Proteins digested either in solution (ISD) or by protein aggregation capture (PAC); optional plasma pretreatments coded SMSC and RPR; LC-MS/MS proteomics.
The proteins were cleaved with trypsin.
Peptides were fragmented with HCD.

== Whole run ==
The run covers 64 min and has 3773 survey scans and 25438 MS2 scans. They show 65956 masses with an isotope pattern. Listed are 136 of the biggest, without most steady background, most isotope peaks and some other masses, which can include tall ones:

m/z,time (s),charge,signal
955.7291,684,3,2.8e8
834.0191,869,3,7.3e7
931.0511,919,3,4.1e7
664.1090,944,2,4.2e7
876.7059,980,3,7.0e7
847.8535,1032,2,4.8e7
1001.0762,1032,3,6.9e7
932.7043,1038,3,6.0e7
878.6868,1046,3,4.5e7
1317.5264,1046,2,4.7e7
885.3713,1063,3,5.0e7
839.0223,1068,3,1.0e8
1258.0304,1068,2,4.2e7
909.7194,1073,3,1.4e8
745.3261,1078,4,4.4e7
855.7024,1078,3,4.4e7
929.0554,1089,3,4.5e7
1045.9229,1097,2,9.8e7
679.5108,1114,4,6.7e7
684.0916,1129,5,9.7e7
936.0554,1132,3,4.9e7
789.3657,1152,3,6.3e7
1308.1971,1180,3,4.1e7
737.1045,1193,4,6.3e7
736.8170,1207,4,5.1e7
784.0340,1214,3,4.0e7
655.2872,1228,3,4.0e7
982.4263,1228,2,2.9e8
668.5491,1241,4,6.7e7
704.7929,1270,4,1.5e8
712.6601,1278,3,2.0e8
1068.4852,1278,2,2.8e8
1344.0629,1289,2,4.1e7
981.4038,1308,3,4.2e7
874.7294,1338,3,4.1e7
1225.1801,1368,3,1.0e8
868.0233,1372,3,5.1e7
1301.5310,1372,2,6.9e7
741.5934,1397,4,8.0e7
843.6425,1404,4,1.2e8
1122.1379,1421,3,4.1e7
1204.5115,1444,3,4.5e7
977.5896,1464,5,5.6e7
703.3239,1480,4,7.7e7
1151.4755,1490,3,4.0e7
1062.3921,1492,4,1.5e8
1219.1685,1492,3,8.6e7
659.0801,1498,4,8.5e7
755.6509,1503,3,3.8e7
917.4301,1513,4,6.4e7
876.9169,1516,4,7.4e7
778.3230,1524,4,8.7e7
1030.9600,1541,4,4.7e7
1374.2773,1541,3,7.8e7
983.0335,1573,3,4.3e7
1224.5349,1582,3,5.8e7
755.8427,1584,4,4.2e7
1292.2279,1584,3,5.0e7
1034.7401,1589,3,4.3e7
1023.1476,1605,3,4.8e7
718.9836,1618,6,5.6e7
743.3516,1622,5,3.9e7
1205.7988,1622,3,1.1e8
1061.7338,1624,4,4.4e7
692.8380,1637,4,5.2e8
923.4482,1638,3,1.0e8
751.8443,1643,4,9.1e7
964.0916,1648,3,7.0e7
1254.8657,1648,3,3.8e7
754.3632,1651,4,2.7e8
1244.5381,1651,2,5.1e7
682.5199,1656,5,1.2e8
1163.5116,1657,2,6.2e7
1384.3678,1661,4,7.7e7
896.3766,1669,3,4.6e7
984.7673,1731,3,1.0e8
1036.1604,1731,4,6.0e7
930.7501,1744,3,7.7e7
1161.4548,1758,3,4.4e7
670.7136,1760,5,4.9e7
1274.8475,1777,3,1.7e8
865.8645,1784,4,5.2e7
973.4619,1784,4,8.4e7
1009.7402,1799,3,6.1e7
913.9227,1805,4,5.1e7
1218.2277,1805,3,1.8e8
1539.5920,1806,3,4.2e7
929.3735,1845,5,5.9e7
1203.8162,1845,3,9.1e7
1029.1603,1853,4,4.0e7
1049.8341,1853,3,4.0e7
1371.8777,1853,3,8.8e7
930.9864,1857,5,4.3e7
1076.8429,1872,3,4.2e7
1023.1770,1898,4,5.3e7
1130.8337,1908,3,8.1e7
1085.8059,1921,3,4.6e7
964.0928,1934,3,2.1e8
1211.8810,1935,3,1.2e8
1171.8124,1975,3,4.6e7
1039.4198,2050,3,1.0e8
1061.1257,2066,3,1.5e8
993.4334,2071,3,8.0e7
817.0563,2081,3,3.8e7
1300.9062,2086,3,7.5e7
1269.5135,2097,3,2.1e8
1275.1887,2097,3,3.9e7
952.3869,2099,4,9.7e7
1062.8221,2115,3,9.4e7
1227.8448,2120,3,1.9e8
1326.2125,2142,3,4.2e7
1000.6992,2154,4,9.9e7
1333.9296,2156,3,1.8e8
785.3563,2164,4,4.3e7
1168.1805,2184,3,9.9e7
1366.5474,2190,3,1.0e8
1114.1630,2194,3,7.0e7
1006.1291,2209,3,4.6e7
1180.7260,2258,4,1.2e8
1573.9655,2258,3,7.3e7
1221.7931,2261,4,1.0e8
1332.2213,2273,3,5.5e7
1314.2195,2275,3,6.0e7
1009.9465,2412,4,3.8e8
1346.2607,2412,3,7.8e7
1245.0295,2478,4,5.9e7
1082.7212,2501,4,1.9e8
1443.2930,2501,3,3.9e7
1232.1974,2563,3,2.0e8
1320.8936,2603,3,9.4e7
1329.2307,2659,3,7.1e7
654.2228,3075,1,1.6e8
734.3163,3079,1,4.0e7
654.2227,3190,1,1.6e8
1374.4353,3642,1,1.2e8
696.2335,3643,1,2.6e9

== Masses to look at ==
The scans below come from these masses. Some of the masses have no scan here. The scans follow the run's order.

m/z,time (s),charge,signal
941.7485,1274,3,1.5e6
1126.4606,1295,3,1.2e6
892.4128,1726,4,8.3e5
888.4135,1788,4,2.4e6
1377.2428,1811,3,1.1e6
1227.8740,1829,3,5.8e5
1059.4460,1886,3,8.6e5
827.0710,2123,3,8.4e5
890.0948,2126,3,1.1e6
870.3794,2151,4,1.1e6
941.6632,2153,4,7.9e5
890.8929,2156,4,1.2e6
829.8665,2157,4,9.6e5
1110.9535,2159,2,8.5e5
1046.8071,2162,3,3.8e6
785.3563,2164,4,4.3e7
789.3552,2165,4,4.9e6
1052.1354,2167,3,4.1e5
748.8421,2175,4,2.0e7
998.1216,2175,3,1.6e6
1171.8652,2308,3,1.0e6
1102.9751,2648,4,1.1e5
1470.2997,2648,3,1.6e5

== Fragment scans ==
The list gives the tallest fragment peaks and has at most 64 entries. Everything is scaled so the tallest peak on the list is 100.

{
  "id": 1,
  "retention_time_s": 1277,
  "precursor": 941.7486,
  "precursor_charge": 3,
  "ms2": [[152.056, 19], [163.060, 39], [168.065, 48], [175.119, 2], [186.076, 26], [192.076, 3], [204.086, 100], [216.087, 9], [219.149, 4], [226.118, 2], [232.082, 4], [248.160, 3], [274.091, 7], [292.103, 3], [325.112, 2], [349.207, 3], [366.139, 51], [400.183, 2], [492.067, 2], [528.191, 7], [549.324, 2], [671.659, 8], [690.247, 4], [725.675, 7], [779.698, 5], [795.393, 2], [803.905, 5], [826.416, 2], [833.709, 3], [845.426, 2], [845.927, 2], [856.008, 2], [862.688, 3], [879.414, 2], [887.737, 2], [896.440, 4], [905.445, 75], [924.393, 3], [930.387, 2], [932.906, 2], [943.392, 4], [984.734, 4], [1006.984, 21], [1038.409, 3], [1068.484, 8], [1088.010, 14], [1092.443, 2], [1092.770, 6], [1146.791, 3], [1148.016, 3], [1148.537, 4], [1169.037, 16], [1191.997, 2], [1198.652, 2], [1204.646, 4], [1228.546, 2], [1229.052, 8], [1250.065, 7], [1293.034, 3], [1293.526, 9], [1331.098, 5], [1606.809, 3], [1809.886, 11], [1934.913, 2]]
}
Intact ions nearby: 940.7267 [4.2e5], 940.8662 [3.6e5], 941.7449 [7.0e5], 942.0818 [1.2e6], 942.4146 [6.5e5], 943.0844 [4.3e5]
ID: FVEGSHNSTVSLTTK, glycosylated (about 1216 Da of glycan, composition uncertain)
Conf.: fairly high, 90%
Ions assigned:
| m/z | ion |
|---|---|
| 168.065 | ox HexNAc-2H2O |
| 186.076 | ox HexNAc-H2O |
| 204.086 | ox HexNAc |
| 219.149 | a2 |
| 248.160 | y2 |
| 349.207 | y3 |
| 366.139 | ox HexHexNAc |
| 528.191 | ox Hex2HexNAc |
| 549.324 | y5 |
| 671.659 | Y2^3 |
| 725.675 | Y3^3 |
| 779.698 | Y4^3 |
| 803.905 | Y0^2 |
| 833.709 | Y5^3 |
| 905.445 | Y1^2 |
| 1006.984 | Y2^2 |
| 1088.010 | Y3^2 |
| 1169.037 | Y4^2 |
| 1250.065 | Y5^2 |
| 1606.809 | Y0 |
| 1809.886 | Y1 |

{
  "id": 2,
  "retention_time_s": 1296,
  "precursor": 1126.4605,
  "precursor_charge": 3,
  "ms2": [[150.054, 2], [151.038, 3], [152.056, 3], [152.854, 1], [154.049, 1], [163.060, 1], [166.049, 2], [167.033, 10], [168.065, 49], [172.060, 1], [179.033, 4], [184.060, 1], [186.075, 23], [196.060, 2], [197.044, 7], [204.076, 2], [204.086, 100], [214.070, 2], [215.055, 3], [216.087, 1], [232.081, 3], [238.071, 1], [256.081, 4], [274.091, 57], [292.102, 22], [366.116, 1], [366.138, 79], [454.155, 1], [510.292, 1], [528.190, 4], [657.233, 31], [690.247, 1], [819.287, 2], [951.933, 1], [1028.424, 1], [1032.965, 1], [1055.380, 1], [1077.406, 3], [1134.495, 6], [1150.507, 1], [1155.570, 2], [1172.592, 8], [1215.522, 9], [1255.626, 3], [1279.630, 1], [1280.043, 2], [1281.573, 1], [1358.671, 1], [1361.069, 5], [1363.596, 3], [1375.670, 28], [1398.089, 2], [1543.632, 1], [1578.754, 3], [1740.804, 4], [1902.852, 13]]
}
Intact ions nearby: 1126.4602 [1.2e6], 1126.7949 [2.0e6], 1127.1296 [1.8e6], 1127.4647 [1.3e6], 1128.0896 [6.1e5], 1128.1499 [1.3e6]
ID: not identified

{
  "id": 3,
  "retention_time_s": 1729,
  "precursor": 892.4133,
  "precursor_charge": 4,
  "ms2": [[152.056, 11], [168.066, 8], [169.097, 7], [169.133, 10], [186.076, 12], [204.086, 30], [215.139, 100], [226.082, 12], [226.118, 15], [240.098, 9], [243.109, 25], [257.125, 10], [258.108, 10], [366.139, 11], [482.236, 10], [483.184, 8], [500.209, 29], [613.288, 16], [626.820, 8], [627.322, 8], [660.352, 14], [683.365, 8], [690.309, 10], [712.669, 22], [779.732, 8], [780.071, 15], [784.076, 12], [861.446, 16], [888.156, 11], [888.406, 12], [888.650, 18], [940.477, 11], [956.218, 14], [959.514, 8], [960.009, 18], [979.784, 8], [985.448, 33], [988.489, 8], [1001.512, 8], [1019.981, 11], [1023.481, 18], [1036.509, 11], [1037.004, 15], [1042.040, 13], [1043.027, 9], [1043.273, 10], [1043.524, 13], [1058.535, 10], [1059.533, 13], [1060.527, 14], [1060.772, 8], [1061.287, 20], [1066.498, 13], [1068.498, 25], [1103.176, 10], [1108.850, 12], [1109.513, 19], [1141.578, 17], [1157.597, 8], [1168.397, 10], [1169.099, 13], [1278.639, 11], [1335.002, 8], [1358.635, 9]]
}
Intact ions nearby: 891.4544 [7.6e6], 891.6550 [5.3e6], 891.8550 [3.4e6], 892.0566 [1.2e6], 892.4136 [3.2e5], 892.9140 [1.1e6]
ID: NQQEIPSYLNDEPPEGSM[+15.9949]KDHPQQQPGMLSR
Conf.: fairly high, 90%
Ions assigned:
| m/z | ion |
|---|---|
| 226.082 | b2-NH3 |
| 243.109 | b2 |
| 482.236 | int PQQQ |
| 483.184 | b4-NH3 |
| 500.209 | b4 |
| 613.288 | b5 |
| 660.352 | y6 |
| 690.309 | int PSYLND |
| 712.669 | y19^3 |
| 888.156 | p-NH3^4 |
| 888.406 | p-NH3^4 iso1 |
| 888.650 | p-NH3^4 iso2 |
| 985.448 | y26^3 |
| 1019.981 | y18^2 |
| 1036.509 | y19-CH4SO^2 |
| 1037.004 | y19-CH4SO^2 iso1 |
| 1068.498 | y19^2 |
| 1108.850 | y29^3 |
| 1141.578 | y10 |
| 1278.639 | y11 |

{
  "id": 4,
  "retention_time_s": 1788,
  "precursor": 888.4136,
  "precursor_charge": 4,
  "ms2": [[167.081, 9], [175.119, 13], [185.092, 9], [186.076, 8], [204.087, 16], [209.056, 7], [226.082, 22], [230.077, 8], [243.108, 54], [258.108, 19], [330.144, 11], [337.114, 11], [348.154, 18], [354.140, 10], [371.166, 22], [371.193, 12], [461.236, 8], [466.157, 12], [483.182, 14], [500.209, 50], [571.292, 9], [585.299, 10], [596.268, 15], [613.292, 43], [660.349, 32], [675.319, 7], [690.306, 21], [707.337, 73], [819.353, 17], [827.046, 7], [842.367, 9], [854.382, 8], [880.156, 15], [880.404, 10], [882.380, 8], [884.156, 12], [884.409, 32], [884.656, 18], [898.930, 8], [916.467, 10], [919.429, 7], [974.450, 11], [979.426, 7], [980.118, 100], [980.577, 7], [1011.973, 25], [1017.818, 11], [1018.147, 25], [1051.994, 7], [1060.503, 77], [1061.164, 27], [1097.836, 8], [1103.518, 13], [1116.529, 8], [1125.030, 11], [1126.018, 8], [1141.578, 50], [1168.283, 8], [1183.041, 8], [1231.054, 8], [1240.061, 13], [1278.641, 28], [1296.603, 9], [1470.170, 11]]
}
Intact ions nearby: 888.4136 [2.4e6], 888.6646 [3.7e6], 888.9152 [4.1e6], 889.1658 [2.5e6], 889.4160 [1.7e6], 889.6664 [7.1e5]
Against scan 3, this peptide measures about 16.00 Da lighter. Recurring here: scan 3's b2, b4, b5, y6, y10 and y11. Shifted by that mass, divided by the ion's charge: scan 3's y18^2 to 1011.973, y19^2 to 1060.503, y19^3 to 707.337, y26^3 to 980.118, y29^3 to 1103.518.
ID: NQQEIPSYLNDEPPEGSMKDHPQQQPGMLSR
Conf.: fairly high, 90%
Ions assigned:
| m/z | ion |
|---|---|
| 167.081 | int PS-H2O |
| 175.119 | y1 |
| 185.092 | int PS |
| 226.082 | b2-NH3 |
| 230.077 | int ND |
| 243.108 | b2 |
| 258.108 | int QE |
| 330.144 | int PSY-H2O |
| 348.154 | int PSY |
| 354.140 | b3-NH3 |
| 371.166 | b3 |
| 371.193 | int QEI |
| 461.236 | int IPSY |
| 483.182 | b4-NH3 |
| 500.209 | b4 |
| 571.292 | y10^2 |
| 585.299 | a5 |
| 596.268 | b5-NH3 |
| 613.292 | b5 |
| 660.349 | y6 |
| 690.306 | int PSYLND |
| 707.337 | y19^3 |
| 884.156 | p-NH3^4 |
| 884.409 | p-NH3^4 iso1 |
| 884.656 | p-NH3^4 iso2 |
| 898.930 | y16^2 |
| 916.467 | y8 |
| 980.118 | y26^3 |
| 1011.973 | y18^2 |
| 1017.818 | y27^3 |
| 1018.147 | y27^3 iso1 |
| 1051.994 | y19-NH3^2 |
| 1060.503 | y19^2 |
| 1103.518 | y29^3 |
| 1125.030 | y20^2 |
| 1141.578 | y10 |
| 1231.054 | y22-NH3^2 |
| 1278.641 | y11 |

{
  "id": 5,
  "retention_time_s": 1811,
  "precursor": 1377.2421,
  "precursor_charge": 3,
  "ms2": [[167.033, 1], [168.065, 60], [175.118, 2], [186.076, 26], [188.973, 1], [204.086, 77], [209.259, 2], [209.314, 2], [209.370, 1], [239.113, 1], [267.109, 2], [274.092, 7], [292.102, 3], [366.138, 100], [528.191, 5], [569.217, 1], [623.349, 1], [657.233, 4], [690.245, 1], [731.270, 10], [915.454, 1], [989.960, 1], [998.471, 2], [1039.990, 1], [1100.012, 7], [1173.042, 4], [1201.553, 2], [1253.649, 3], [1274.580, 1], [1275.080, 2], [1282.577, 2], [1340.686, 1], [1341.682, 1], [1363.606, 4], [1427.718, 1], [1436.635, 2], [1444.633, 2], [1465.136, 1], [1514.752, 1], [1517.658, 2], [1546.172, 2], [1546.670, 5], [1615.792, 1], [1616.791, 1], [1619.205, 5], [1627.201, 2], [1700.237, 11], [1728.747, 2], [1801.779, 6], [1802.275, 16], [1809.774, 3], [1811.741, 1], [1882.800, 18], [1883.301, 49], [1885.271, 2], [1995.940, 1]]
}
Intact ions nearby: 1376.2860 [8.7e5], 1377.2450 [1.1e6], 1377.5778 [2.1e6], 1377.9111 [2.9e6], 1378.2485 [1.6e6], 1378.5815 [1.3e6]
ID: HENTSSSPIQYEFSLTR carrying about 2134 Da of N-glycan of unsettled composition
Conf.: fairly high, 90%
Ions assigned:
| m/z | ion |
|---|---|
| 168.065 | ox HexNAc-2H2O |
| 175.118 | y1 |
| 186.076 | ox HexNAc-H2O |
| 204.086 | ox HexNAc |
| 239.113 | a2 |
| 267.109 | b2 |
| 366.138 | ox HexHexNAc |
| 528.191 | ox Hex2HexNAc |
| 623.349 | y5 |
| 915.454 | y7 |
| 998.471 | Y0^2 |
| 1100.012 | Y1^2 |
| 1173.042 | Y1+Fuc^2 |
| 1201.553 | Y2^2 |
| 1253.649 | y10 |
| 1274.580 | Y2+Fuc^2 |
| 1275.080 | Y2+Fuc^2 iso1 |
| 1282.577 | Y3^2 |
| 1340.686 | y11 |
| 1341.682 | y11 iso1 |
| 1363.606 | Y4^2 |
| 1427.718 | y12 |
| 1444.633 | Y5^2 |
| 1514.752 | y13 |
| 1615.792 | y14 |
| 1616.791 | y14 iso1 |
| 1995.940 | Y0 |

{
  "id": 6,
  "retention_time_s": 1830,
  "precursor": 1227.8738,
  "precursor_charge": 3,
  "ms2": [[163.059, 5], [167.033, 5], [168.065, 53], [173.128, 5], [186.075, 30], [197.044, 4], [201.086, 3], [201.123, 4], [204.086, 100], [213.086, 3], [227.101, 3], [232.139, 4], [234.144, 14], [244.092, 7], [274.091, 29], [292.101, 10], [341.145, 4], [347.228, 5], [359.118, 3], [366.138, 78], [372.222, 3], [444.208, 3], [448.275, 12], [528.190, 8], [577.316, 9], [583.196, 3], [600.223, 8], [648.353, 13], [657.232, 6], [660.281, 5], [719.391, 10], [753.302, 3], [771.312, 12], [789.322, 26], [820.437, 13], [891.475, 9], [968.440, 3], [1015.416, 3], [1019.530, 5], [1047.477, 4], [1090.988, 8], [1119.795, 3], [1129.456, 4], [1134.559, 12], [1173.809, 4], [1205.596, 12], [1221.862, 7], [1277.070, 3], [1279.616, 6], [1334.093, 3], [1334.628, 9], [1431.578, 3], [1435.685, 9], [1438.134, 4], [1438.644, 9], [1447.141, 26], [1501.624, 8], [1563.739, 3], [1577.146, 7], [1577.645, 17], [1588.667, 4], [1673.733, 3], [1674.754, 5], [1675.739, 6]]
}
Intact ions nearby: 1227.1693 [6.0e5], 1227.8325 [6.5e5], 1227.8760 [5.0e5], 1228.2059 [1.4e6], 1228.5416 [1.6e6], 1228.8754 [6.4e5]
ID: SLQDDTEPENGSDISSAENEQTEADQATAAETLSK
Conf.: high, 99%
Ions assigned:
| m/z | ion |
|---|---|
| 173.128 | a2 |
| 201.086 | int AE |
| 201.123 | b2 |
| 227.101 | int EP |
| 234.144 | y2 |
| 244.092 | int QD |
| 341.145 | int PEN |
| 347.228 | y3 |
| 359.118 | int QDD |
| 444.208 | b4 |
| 448.275 | y4 |
| 577.316 | y5 |
| 600.223 | int PENGSD |
| 648.353 | y6 |
| 660.281 | b6 |
| 719.391 | y7 |
| 771.312 | b7-H2O |
| 789.322 | b7 |
| 820.437 | y8 |
| 891.475 | y9 |
| 968.440 | y18^2 |
| 1015.416 | b9 |
| 1019.530 | y10 |
| 1047.477 | y20^2 |
| 1090.988 | y21^2 |
| 1129.456 | b10 |
| 1134.559 | y11 |
| 1205.596 | y12 |
| 1221.862 | p-H2O^3 |
| 1277.070 | y25^2 |
| 1334.093 | y26^2 |
| 1334.628 | y13 |
| 1435.685 | y14 |
| 1438.134 | y28-H2O^2 |
| 1438.644 | y28-H2O^2 iso1 |
| 1447.141 | y28^2 |
| 1501.624 | b14 |
| 1563.739 | y15 |
| 1588.667 | b15 |

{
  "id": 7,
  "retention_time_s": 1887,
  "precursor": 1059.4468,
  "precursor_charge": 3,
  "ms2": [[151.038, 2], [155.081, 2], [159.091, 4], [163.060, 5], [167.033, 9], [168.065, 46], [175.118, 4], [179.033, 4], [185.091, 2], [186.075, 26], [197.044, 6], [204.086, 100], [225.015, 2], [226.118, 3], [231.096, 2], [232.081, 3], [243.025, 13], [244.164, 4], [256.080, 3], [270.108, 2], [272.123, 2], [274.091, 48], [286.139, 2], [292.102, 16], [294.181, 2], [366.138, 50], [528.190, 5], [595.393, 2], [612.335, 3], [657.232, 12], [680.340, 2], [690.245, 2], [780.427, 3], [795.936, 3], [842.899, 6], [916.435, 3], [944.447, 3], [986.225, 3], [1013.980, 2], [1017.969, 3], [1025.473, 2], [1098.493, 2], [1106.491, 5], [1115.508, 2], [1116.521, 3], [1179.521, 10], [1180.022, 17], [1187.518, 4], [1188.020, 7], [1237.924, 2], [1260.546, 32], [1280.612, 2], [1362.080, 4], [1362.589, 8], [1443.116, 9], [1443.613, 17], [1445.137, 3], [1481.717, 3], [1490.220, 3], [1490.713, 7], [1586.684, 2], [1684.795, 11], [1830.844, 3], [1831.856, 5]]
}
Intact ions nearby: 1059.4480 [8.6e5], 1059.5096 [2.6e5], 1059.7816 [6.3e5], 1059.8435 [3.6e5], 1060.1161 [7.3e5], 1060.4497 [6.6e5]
ID: none found

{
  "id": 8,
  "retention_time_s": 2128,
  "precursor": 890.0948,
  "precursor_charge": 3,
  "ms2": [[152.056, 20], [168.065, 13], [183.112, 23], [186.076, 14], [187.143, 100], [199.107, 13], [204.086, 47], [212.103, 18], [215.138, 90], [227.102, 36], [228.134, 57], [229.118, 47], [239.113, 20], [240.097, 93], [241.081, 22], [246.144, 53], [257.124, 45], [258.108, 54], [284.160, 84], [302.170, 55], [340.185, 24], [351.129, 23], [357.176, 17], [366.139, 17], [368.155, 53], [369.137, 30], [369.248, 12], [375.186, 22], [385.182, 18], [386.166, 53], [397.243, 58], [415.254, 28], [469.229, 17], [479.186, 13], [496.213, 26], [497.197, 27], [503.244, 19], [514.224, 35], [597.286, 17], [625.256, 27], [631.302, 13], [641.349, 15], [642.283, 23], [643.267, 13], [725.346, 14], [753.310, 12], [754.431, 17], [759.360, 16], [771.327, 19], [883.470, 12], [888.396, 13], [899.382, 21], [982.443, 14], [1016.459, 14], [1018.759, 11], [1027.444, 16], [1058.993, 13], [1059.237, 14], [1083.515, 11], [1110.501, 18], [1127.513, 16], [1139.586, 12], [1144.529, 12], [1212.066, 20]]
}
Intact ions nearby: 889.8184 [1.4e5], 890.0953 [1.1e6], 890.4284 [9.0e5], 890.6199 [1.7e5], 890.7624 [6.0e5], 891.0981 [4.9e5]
ID: TLSLPELEQQQEQQQEQQQEQV
Conf.: high, 99%
Ions assigned:
| m/z | ion |
|---|---|
| 187.143 | a2 |
| 215.138 | b2 |
| 228.134 | y2-H2O |
| 229.118 | y2-NH3 |
| 246.144 | y2 |
| 284.160 | b3-H2O |
| 302.170 | b3 |
| 340.185 | int LPE |
| 357.176 | y3-H2O |
| 368.155 | int EQQ-H2O |
| 375.186 | y3 |
| 385.182 | int QQQ |
| 386.166 | int EQQ |
| 397.243 | b4-H2O |
| 415.254 | b4 |
| 469.229 | int PELE |
| 503.244 | y4 |
| 514.224 | int EQQQ |
| 597.286 | int PELEQ |
| 631.302 | y5 |
| 641.349 | b6 |
| 725.346 | int PELEQQ |
| 754.431 | b7 |
| 759.360 | y6 |
| 883.470 | b8 |
| 888.396 | y7 |
| 1016.459 | y8 |
| 1139.586 | b10 |
| 1144.529 | y9 |

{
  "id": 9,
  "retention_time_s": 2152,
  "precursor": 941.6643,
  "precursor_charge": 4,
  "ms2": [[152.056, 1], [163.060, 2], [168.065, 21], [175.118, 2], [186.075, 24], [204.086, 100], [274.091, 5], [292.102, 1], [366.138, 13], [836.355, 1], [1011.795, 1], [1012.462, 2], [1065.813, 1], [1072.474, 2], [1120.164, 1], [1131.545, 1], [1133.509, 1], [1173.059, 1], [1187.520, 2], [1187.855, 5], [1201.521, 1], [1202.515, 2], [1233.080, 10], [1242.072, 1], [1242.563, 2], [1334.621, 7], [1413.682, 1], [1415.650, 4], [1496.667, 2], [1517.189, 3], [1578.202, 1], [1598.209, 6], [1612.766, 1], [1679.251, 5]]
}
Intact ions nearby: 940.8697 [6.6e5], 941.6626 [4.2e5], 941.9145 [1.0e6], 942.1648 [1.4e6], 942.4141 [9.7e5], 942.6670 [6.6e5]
ID: TNSTFVQALVEHVKEEC[+57.0215]DR, glycosylated (about 1502 Da of glycan, composition uncertain)
Conf.: fairly high, 90%
Ions assigned:
| m/z | ion |
|---|---|
| 168.065 | ox HexNAc-2H2O |
| 175.118 | y1 |
| 186.075 | ox HexNAc-H2O |
| 204.086 | ox HexNAc |
| 366.138 | ox HexHexNAc |
| 836.355 | y6 |
| 1072.474 | y8 |
| 1131.545 | Y0^2 |
| 1201.521 | y9 |
| 1202.515 | y9 iso1 |
| 1233.080 | Y1^2 |
| 1334.621 | Y2^2 |
| 1413.682 | y11 |
| 1415.650 | Y3^2 |
| 1496.667 | Y4^2 |
| 1612.766 | y13 |

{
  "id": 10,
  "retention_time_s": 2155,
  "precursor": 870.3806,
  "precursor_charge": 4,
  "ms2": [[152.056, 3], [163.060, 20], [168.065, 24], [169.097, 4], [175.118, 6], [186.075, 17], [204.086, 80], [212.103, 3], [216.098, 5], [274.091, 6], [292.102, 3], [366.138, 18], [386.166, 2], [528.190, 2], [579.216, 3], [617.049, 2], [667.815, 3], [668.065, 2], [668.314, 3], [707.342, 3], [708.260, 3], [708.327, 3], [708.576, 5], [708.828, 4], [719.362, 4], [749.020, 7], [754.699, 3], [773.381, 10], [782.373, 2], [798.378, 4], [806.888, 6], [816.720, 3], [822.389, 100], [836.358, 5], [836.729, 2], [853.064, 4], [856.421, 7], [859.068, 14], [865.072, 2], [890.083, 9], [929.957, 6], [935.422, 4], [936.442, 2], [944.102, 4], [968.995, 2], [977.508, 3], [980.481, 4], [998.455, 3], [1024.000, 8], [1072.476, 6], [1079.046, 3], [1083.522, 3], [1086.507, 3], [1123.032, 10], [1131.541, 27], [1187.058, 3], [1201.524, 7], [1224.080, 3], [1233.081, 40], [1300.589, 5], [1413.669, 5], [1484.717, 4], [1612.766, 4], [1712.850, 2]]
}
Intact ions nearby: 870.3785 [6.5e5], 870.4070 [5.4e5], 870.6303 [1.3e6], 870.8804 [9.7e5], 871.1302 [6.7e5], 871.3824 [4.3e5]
ID: TNSTFVQALVEHVKEEC[+57.0215]DR with an N-glycan of about 1216 Da, composition not settled
Conf.: fairly high, 90%
Ions assigned:
| m/z | ion |
|---|---|
| 168.065 | ox HexNAc-2H2O |
| 175.118 | y1 |
| 186.075 | ox HexNAc-H2O |
| 204.086 | ox HexNAc |
| 216.098 | b2 |
| 366.138 | ox HexHexNAc |
| 386.166 | b4-H2O |
| 528.190 | ox Hex2HexNAc |
| 579.216 | y4 |
| 617.049 | Y1^4 |
| 667.815 | Y2^4 |
| 668.065 | Y2^4 iso1 |
| 668.314 | Y2^4 iso2 |
| 707.342 | y11^2 |
| 708.260 | y5 |
| 708.327 | Y3^4 |
| 708.576 | Y3^4 iso1 |
| 708.828 | Y3^4 iso2 |
| 754.699 | Y0^3 |
| 798.378 | y13-NH3^2 |
| 806.888 | y13^2 |
| 822.389 | Y1^3 |
| 836.358 | y6 |
| 856.421 | y14^2 |
| 890.083 | Y2^3 |
| 929.957 | y15^2 |
| 935.422 | y7 |
| 944.102 | Y3^3 |
| 980.481 | y16^2 |
| 1024.000 | y17^2 |
| 1072.476 | y8 |
| 1131.541 | Y0^2 |
| 1201.524 | y9 |
| 1233.081 | Y1^2 |
| 1300.589 | y10 |
| 1413.669 | y11 |
| 1484.717 | y12 |
| 1612.766 | y13 |

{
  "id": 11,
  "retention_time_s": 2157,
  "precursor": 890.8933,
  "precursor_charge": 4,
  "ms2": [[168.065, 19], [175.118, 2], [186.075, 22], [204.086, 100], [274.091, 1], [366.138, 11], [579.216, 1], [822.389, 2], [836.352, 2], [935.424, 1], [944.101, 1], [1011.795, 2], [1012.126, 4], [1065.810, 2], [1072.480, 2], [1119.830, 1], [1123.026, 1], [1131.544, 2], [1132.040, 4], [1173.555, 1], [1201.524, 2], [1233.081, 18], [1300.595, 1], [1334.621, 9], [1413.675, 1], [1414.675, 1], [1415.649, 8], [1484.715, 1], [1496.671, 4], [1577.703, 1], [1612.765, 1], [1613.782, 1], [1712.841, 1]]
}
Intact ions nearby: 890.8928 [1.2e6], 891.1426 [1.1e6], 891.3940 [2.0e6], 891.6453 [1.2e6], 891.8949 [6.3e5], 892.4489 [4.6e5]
ID: TN[+1298.4760]STFVQALVEHVKEEC[+57.0215]DR
Conf.: fairly high, 90%
Ions assigned:
| m/z | ion |
|---|---|
| 168.065 | ox HexNAc-2H2O |
| 175.118 | y1 |
| 186.075 | ox HexNAc-H2O |
| 204.086 | ox HexNAc |
| 366.138 | ox HexHexNAc |
| 579.216 | y4 |
| 822.389 | Y1^3 |
| 836.352 | y6 |
| 935.424 | y7 |
| 944.101 | Y3^3 |
| 1072.480 | y8 |
| 1131.544 | Y0^2 |
| 1132.040 | Y0^2 iso1 |
| 1201.524 | y9 |
| 1233.081 | Y1^2 |
| 1300.595 | y10 |
| 1334.621 | Y2^2 |
| 1413.675 | y11 |
| 1414.675 | y11 iso1 |
| 1415.649 | Y3^2 |
| 1484.715 | y12 |
| 1496.671 | Y4^2 |
| 1577.703 | Y5^2 |
| 1612.765 | y13 |
| 1613.782 | y13 iso1 |

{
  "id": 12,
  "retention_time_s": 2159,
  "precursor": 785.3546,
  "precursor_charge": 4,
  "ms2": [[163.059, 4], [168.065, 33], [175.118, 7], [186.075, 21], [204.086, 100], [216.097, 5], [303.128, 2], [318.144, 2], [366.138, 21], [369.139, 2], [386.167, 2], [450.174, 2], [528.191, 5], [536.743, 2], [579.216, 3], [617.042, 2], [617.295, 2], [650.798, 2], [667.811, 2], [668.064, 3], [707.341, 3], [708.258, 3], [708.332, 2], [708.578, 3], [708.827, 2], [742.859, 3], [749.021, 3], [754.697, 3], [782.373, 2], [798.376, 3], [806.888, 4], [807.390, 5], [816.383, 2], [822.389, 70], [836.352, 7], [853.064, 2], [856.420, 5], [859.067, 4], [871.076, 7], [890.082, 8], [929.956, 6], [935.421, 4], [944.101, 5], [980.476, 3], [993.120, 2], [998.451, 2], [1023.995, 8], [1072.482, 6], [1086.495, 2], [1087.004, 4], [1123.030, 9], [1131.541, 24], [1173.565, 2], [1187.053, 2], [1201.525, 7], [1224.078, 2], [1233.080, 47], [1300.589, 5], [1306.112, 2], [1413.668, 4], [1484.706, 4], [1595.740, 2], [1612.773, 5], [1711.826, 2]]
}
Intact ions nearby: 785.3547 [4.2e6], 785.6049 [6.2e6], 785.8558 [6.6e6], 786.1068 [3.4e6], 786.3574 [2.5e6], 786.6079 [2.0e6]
ID: TN[+876.3223]STFVQALVEHVKEEC[+57.0215]DR
Conf.: fairly high, 90%
Ions assigned:
| m/z | ion |
|---|---|
| 168.065 | ox HexNAc-2H2O |
| 175.118 | y1 |
| 186.075 | ox HexNAc-H2O |
| 204.086 | ox HexNAc |
| 216.097 | b2 |
| 303.128 | b3 |
| 366.138 | ox HexHexNAc |
| 386.167 | b4-H2O |
| 450.174 | y3 |
| 528.191 | ox Hex2HexNAc |
| 536.743 | y8^2 |
| 579.216 | y4 |
| 617.042 | Y1^4 |
| 617.295 | Y1^4 iso1 |
| 650.798 | y10^2 |
| 667.811 | Y2^4 |
| 668.064 | Y2^4 iso1 |
| 707.341 | y11^2 |
| 708.258 | y5 |
| 708.332 | Y3^4 |
| 708.578 | Y3^4 iso1 |
| 708.827 | Y3^4 iso2 |
| 742.859 | y12^2 |
| 754.697 | Y0^3 |
| 798.376 | y13-NH3^2 |
| 806.888 | y13^2 |
| 807.390 | y13^2 iso1 |
| 822.389 | Y1^3 |
| 836.352 | y6 |
| 856.420 | y14^2 |
| 871.076 | Y1+Fuc^3 |
| 890.082 | Y2^3 |
| 929.956 | y15^2 |
| 935.421 | y7 |
| 944.101 | Y3^3 |
| 980.476 | y16^2 |
| 1023.995 | y17^2 |
| 1072.482 | y8 |
| 1131.541 | Y0^2 |
| 1173.565 | b11-NH3 |
| 1201.525 | y9 |
| 1233.080 | Y1^2 |
| 1300.589 | y10 |
| 1306.112 | Y1+Fuc^2 |
| 1413.668 | y11 |
| 1484.706 | y12 |
| 1595.740 | y13-NH3 |
| 1612.773 | y13 |
| 1711.826 | y14 |

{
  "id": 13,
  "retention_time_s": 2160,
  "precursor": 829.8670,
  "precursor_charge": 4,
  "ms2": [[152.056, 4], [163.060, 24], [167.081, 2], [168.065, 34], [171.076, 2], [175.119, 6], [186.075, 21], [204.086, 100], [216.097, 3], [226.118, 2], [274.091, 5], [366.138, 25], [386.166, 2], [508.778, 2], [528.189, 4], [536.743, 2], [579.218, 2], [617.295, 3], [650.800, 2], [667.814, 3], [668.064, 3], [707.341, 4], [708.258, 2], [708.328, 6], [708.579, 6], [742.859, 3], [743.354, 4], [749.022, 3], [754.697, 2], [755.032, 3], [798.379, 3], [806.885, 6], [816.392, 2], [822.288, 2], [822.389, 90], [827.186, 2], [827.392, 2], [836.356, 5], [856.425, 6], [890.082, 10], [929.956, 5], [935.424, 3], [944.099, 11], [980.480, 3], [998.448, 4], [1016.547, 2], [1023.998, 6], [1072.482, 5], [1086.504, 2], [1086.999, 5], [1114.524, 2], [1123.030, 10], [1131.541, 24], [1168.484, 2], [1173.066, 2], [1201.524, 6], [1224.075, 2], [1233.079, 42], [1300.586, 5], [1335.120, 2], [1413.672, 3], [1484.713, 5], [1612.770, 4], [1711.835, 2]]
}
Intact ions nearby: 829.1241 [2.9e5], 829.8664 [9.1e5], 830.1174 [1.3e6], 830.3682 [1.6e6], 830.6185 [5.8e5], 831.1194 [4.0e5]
ID: TNSTFVQALVEHVKEEC[+57.0215]DR plus an N-glycan near 1054 Da; its composition is open
Conf.: fairly high, 90%
Ions assigned:
| m/z | ion |
|---|---|
| 168.065 | ox HexNAc-2H2O |
| 175.119 | y1 |
| 186.075 | ox HexNAc-H2O |
| 204.086 | ox HexNAc |
| 216.097 | b2 |
| 366.138 | ox HexHexNAc |
| 386.166 | b4-H2O |
| 528.189 | ox Hex2HexNAc |
| 536.743 | y8^2 |
| 579.218 | y4 |
| 650.800 | y10^2 |
| 667.814 | Y2^4 |
| 668.064 | Y2^4 iso1 |
| 707.341 | y11^2 |
| 708.258 | y5 |
| 708.328 | Y3^4 |
| 708.579 | Y3^4 iso1 |
| 742.859 | y12^2 |
| 743.354 | y12^2 iso1 |
| 754.697 | Y0^3 |
| 755.032 | Y0^3 iso1 |
| 798.379 | y13-NH3^2 |
| 806.885 | y13^2 |
| 822.389 | Y1^3 |
| 836.356 | y6 |
| 856.425 | y14^2 |
| 890.082 | Y2^3 |
| 929.956 | y15^2 |
| 935.424 | y7 |
| 944.099 | Y3^3 |
| 980.480 | y16^2 |
| 1023.998 | y17^2 |
| 1072.482 | y8 |
| 1131.541 | Y0^2 |
| 1201.524 | y9 |
| 1233.079 | Y1^2 |
| 1300.586 | y10 |
| 1413.672 | y11 |
| 1484.713 | y12 |
| 1612.770 | y13 |
| 1711.835 | y14 |

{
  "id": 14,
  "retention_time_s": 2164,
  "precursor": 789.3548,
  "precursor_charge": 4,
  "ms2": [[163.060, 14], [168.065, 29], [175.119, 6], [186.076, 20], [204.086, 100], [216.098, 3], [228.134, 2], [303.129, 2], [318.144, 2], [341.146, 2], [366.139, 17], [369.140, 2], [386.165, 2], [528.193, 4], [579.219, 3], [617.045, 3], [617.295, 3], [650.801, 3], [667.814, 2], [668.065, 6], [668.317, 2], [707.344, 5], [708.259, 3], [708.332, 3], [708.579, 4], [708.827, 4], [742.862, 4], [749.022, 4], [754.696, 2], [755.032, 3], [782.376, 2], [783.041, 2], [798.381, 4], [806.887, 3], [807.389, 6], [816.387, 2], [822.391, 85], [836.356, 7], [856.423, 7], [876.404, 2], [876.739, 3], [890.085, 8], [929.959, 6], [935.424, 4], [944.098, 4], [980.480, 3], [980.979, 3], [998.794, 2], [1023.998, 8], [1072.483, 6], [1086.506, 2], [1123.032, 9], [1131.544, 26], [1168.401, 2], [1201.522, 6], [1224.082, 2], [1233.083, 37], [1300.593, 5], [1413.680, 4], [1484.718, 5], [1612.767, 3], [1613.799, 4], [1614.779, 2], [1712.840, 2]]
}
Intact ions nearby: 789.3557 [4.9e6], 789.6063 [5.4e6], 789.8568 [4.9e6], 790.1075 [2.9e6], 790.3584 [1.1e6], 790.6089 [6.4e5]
ID: TN[+892.3172]STFVQALVEHVKEEC[+57.0215]DR
Conf.: fairly high, 90%
Ions assigned:
| m/z | ion |
|---|---|
| 168.065 | ox HexNAc-2H2O |
| 175.119 | y1 |
| 186.076 | ox HexNAc-H2O |
| 204.086 | ox HexNAc |
| 216.098 | b2 |
| 228.134 | int VQ |
| 303.129 | b3 |
| 366.139 | ox HexHexNAc |
| 386.165 | b4-H2O |
| 528.193 | ox Hex2HexNAc |
| 579.219 | y4 |
| 617.045 | Y1^4 |
| 617.295 | Y1^4 iso1 |
| 650.801 | y10^2 |
| 667.814 | Y2^4 |
| 707.344 | y11^2 |
| 708.259 | y5 |
| 708.332 | Y3^4 |
| 708.579 | Y3^4 iso1 |
| 708.827 | Y3^4 iso2 |
| 742.862 | y12^2 |
| 754.696 | Y0^3 |
| 755.032 | Y0^3 iso1 |
| 798.381 | y13-NH3^2 |
| 806.887 | y13^2 |
| 807.389 | y13^2 iso1 |
| 822.391 | Y1^3 |
| 836.356 | y6 |
| 856.423 | y14^2 |
| 890.085 | Y2^3 |
| 929.959 | y15^2 |
| 935.424 | y7 |
| 944.098 | Y3^3 |
| 980.480 | y16^2 |
| 980.979 | y16^2 iso1 |
| 1023.998 | y17^2 |
| 1072.483 | y8 |
| 1131.544 | Y0^2 |
| 1201.522 | y9 |
| 1233.083 | Y1^2 |
| 1300.593 | y10 |
| 1413.680 | y11 |
| 1484.718 | y12 |
| 1612.767 | y13 |

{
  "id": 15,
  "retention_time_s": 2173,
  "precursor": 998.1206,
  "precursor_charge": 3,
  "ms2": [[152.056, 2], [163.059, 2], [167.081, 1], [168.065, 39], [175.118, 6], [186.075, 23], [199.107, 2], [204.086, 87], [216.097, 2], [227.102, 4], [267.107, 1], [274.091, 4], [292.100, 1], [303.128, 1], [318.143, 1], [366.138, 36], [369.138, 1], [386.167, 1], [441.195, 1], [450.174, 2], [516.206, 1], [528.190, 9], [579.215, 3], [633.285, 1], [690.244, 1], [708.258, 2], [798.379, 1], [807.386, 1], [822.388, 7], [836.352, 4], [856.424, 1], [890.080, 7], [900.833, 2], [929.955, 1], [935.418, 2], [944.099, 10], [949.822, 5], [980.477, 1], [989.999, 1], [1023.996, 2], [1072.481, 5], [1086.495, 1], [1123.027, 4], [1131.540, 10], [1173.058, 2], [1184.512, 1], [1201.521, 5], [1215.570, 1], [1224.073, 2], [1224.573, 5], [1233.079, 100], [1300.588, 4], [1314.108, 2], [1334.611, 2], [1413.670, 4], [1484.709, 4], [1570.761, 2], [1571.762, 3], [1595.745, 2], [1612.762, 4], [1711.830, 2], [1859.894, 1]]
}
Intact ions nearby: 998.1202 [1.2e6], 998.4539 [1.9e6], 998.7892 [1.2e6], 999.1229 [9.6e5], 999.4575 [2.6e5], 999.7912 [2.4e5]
ID: TNSTFVQALVEHVKEEC[+57.0215]DR, glycosylated (about 730 Da of glycan, composition uncertain)
Conf.: fairly high, 90%
Ions assigned:
| m/z | ion |
|---|---|
| 168.065 | ox HexNAc-2H2O |
| 175.118 | y1 |
| 186.075 | ox HexNAc-H2O |
| 204.086 | ox HexNAc |
| 216.097 | b2 |
| 267.107 | int EH |
| 303.128 | b3 |
| 366.138 | ox HexHexNAc |
| 386.167 | b4-H2O |
| 450.174 | y3 |
| 528.190 | ox Hex2HexNAc |
| 579.215 | y4 |
| 633.285 | b6-NH3 |
| 690.244 | y5-H2O |
| 708.258 | y5 |
| 798.379 | y13-NH3^2 |
| 822.388 | Y1^3 |
| 836.352 | y6 |
| 856.424 | y14^2 |
| 890.080 | Y2^3 |
| 929.955 | y15^2 |
| 935.418 | y7 |
| 944.099 | Y3^3 |
| 980.477 | y16^2 |
| 1023.996 | y17^2 |
| 1072.481 | y8 |
| 1131.540 | Y0^2 |
| 1201.521 | y9 |
| 1233.079 | Y1^2 |
| 1300.588 | y10 |
| 1334.611 | Y2^2 |
| 1413.670 | y11 |
| 1484.709 | y12 |
| 1595.745 | y13-NH3 |
| 1612.762 | y13 |
| 1711.830 | y14 |

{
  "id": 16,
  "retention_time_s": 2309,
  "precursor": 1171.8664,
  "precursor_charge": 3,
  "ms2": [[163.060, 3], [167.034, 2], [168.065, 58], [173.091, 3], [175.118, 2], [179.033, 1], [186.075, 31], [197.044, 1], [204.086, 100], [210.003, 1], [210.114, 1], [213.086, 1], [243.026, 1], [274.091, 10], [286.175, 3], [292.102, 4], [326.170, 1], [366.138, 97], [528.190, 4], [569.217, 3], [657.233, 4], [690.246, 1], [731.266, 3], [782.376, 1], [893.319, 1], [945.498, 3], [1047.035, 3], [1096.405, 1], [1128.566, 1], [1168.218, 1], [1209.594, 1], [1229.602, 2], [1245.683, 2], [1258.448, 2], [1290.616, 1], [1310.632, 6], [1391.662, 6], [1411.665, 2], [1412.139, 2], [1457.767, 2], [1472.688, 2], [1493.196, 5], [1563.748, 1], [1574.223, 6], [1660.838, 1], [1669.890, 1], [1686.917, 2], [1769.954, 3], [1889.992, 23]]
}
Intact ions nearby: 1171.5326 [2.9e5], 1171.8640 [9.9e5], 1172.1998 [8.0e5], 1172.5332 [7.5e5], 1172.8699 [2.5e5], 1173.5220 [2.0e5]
ID: TALFPDLLAQGNASLR carrying about 1826 Da of N-glycan of unsettled composition, taking the precursor as the M+1 isotope peak
Conf.: fairly high, 90%
Ions assigned:
| m/z | ion |
|---|---|
| 168.065 | ox HexNAc-2H2O |
| 173.091 | b2 |
| 175.118 | y1 |
| 186.075 | ox HexNAc-H2O |
| 204.086 | ox HexNAc |
| 213.086 | int PD |
| 286.175 | b3 |
| 326.170 | int PDL |
| 366.138 | ox HexHexNAc |
| 528.190 | ox Hex2HexNAc |
| 945.498 | Y1^2 |
| 1047.035 | Y2^2 |
| 1686.917 | Y0 |
| 1889.992 | Y1 |

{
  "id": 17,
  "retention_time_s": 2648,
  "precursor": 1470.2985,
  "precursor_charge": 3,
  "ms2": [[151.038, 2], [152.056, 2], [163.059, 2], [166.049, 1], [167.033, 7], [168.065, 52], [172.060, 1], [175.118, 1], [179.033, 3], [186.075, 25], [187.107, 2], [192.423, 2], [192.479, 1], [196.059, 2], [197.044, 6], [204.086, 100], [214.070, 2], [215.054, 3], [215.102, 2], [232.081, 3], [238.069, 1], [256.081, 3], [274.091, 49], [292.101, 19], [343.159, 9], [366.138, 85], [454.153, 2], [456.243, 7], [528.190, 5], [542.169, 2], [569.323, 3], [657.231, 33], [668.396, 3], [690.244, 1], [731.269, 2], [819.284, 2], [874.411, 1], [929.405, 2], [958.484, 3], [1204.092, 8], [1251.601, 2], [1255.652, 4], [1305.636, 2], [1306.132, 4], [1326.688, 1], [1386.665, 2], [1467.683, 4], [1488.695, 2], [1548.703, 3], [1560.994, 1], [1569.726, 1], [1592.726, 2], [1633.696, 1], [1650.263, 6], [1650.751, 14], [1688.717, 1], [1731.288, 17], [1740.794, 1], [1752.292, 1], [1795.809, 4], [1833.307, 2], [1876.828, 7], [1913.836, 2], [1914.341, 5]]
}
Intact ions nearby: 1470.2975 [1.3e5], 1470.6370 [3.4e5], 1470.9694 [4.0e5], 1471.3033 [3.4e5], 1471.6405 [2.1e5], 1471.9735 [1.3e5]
ID: DVQIIVFPEDGIHGFN[+2204.7724]FTR
Conf.: fairly high, 90%
Ions assigned:
| m/z | ion |
|---|---|
| 168.065 | ox HexNAc-2H2O |
| 175.118 | y1 |
| 186.075 | ox HexNAc-H2O |
| 187.107 | a2 |
| 204.086 | ox HexNAc |
| 215.102 | b2 |
| 274.091 | ox NeuAc-H2O |
| 292.101 | ox NeuAc |
| 343.159 | b3 |
| 366.138 | ox HexHexNAc |
| 456.243 | b4 |
| 528.190 | ox Hex2HexNAc |
| 569.323 | b5 |
| 657.231 | ox HexHexNAcNeuAc |
| 668.396 | b6 |
| 1204.092 | Y1^2 |
| 1305.636 | Y2^2 |
| 1306.132 | Y2^2 iso1 |
| 1326.688 | b12 |
| 1386.665 | Y3^2 |
| 1467.683 | Y4^2 |
| 1548.703 | Y5^2 |

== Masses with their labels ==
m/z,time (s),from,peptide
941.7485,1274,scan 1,"FVEGSHNSTVSLTTK, glycosylated (about 1216 Da of glycan, composition uncertain)"
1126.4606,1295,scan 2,unknown
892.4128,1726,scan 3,NQQEIPSYLNDEPPEGSM[+15.9949]KDHPQQQPGMLSR
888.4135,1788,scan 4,NQQEIPSYLNDEPPEGSMKDHPQQQPGMLSR
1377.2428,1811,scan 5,"HENTSSSPIQYEFSLTR with an N-glycan of about 2134 Da, composition not settled"
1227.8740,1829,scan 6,SLQDDTEPENGSDISSAENEQTEADQATAAETLSK
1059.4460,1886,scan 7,unknown
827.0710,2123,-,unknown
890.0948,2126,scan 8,TLSLPELEQQQEQQQEQQQEQV
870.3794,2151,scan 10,"TNSTFVQALVEHVKEEC[+57.0215]DR with an N-glycan of about 1216 Da, composition not settled"
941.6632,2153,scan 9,TNSTFVQALVEHVKEEC[+57.0215]DR plus an N-glycan near 1502 Da; its composition is open
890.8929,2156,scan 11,TN[+1298.4760]STFVQALVEHVKEEC[+57.0215]DR
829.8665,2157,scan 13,TNSTFVQALVEHVKEEC[+57.0215]DR plus an N-glycan near 1054 Da; its composition is open
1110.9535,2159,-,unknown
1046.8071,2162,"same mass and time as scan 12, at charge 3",TN[+876.3223]STFVQALVEHVKEEC[+57.0215]DR
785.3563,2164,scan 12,TN[+876.3223]STFVQALVEHVKEEC[+57.0215]DR
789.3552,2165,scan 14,TN[+892.3172]STFVQALVEHVKEEC[+57.0215]DR
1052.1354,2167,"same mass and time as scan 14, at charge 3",TN[+892.3172]STFVQALVEHVKEEC[+57.0215]DR
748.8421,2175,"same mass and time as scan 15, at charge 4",TNSTFVQALVEHVKEEC[+57.0215]DR carrying about 730 Da of N-glycan of unsettled composition
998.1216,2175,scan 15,"TNSTFVQALVEHVKEEC[+57.0215]DR, glycosylated (about 730 Da of glycan, composition uncertain)"
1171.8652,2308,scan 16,"TALFPDLLAQGNASLR with an N-glycan of about 1826 Da, composition not settled, taking the precursor as the M+1 isotope peak"
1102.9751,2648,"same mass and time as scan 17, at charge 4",DVQIIVFPEDGIHGFN[+2204.7724]FTR
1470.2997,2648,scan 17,DVQIIVFPEDGIHGFN[+2204.7724]FTR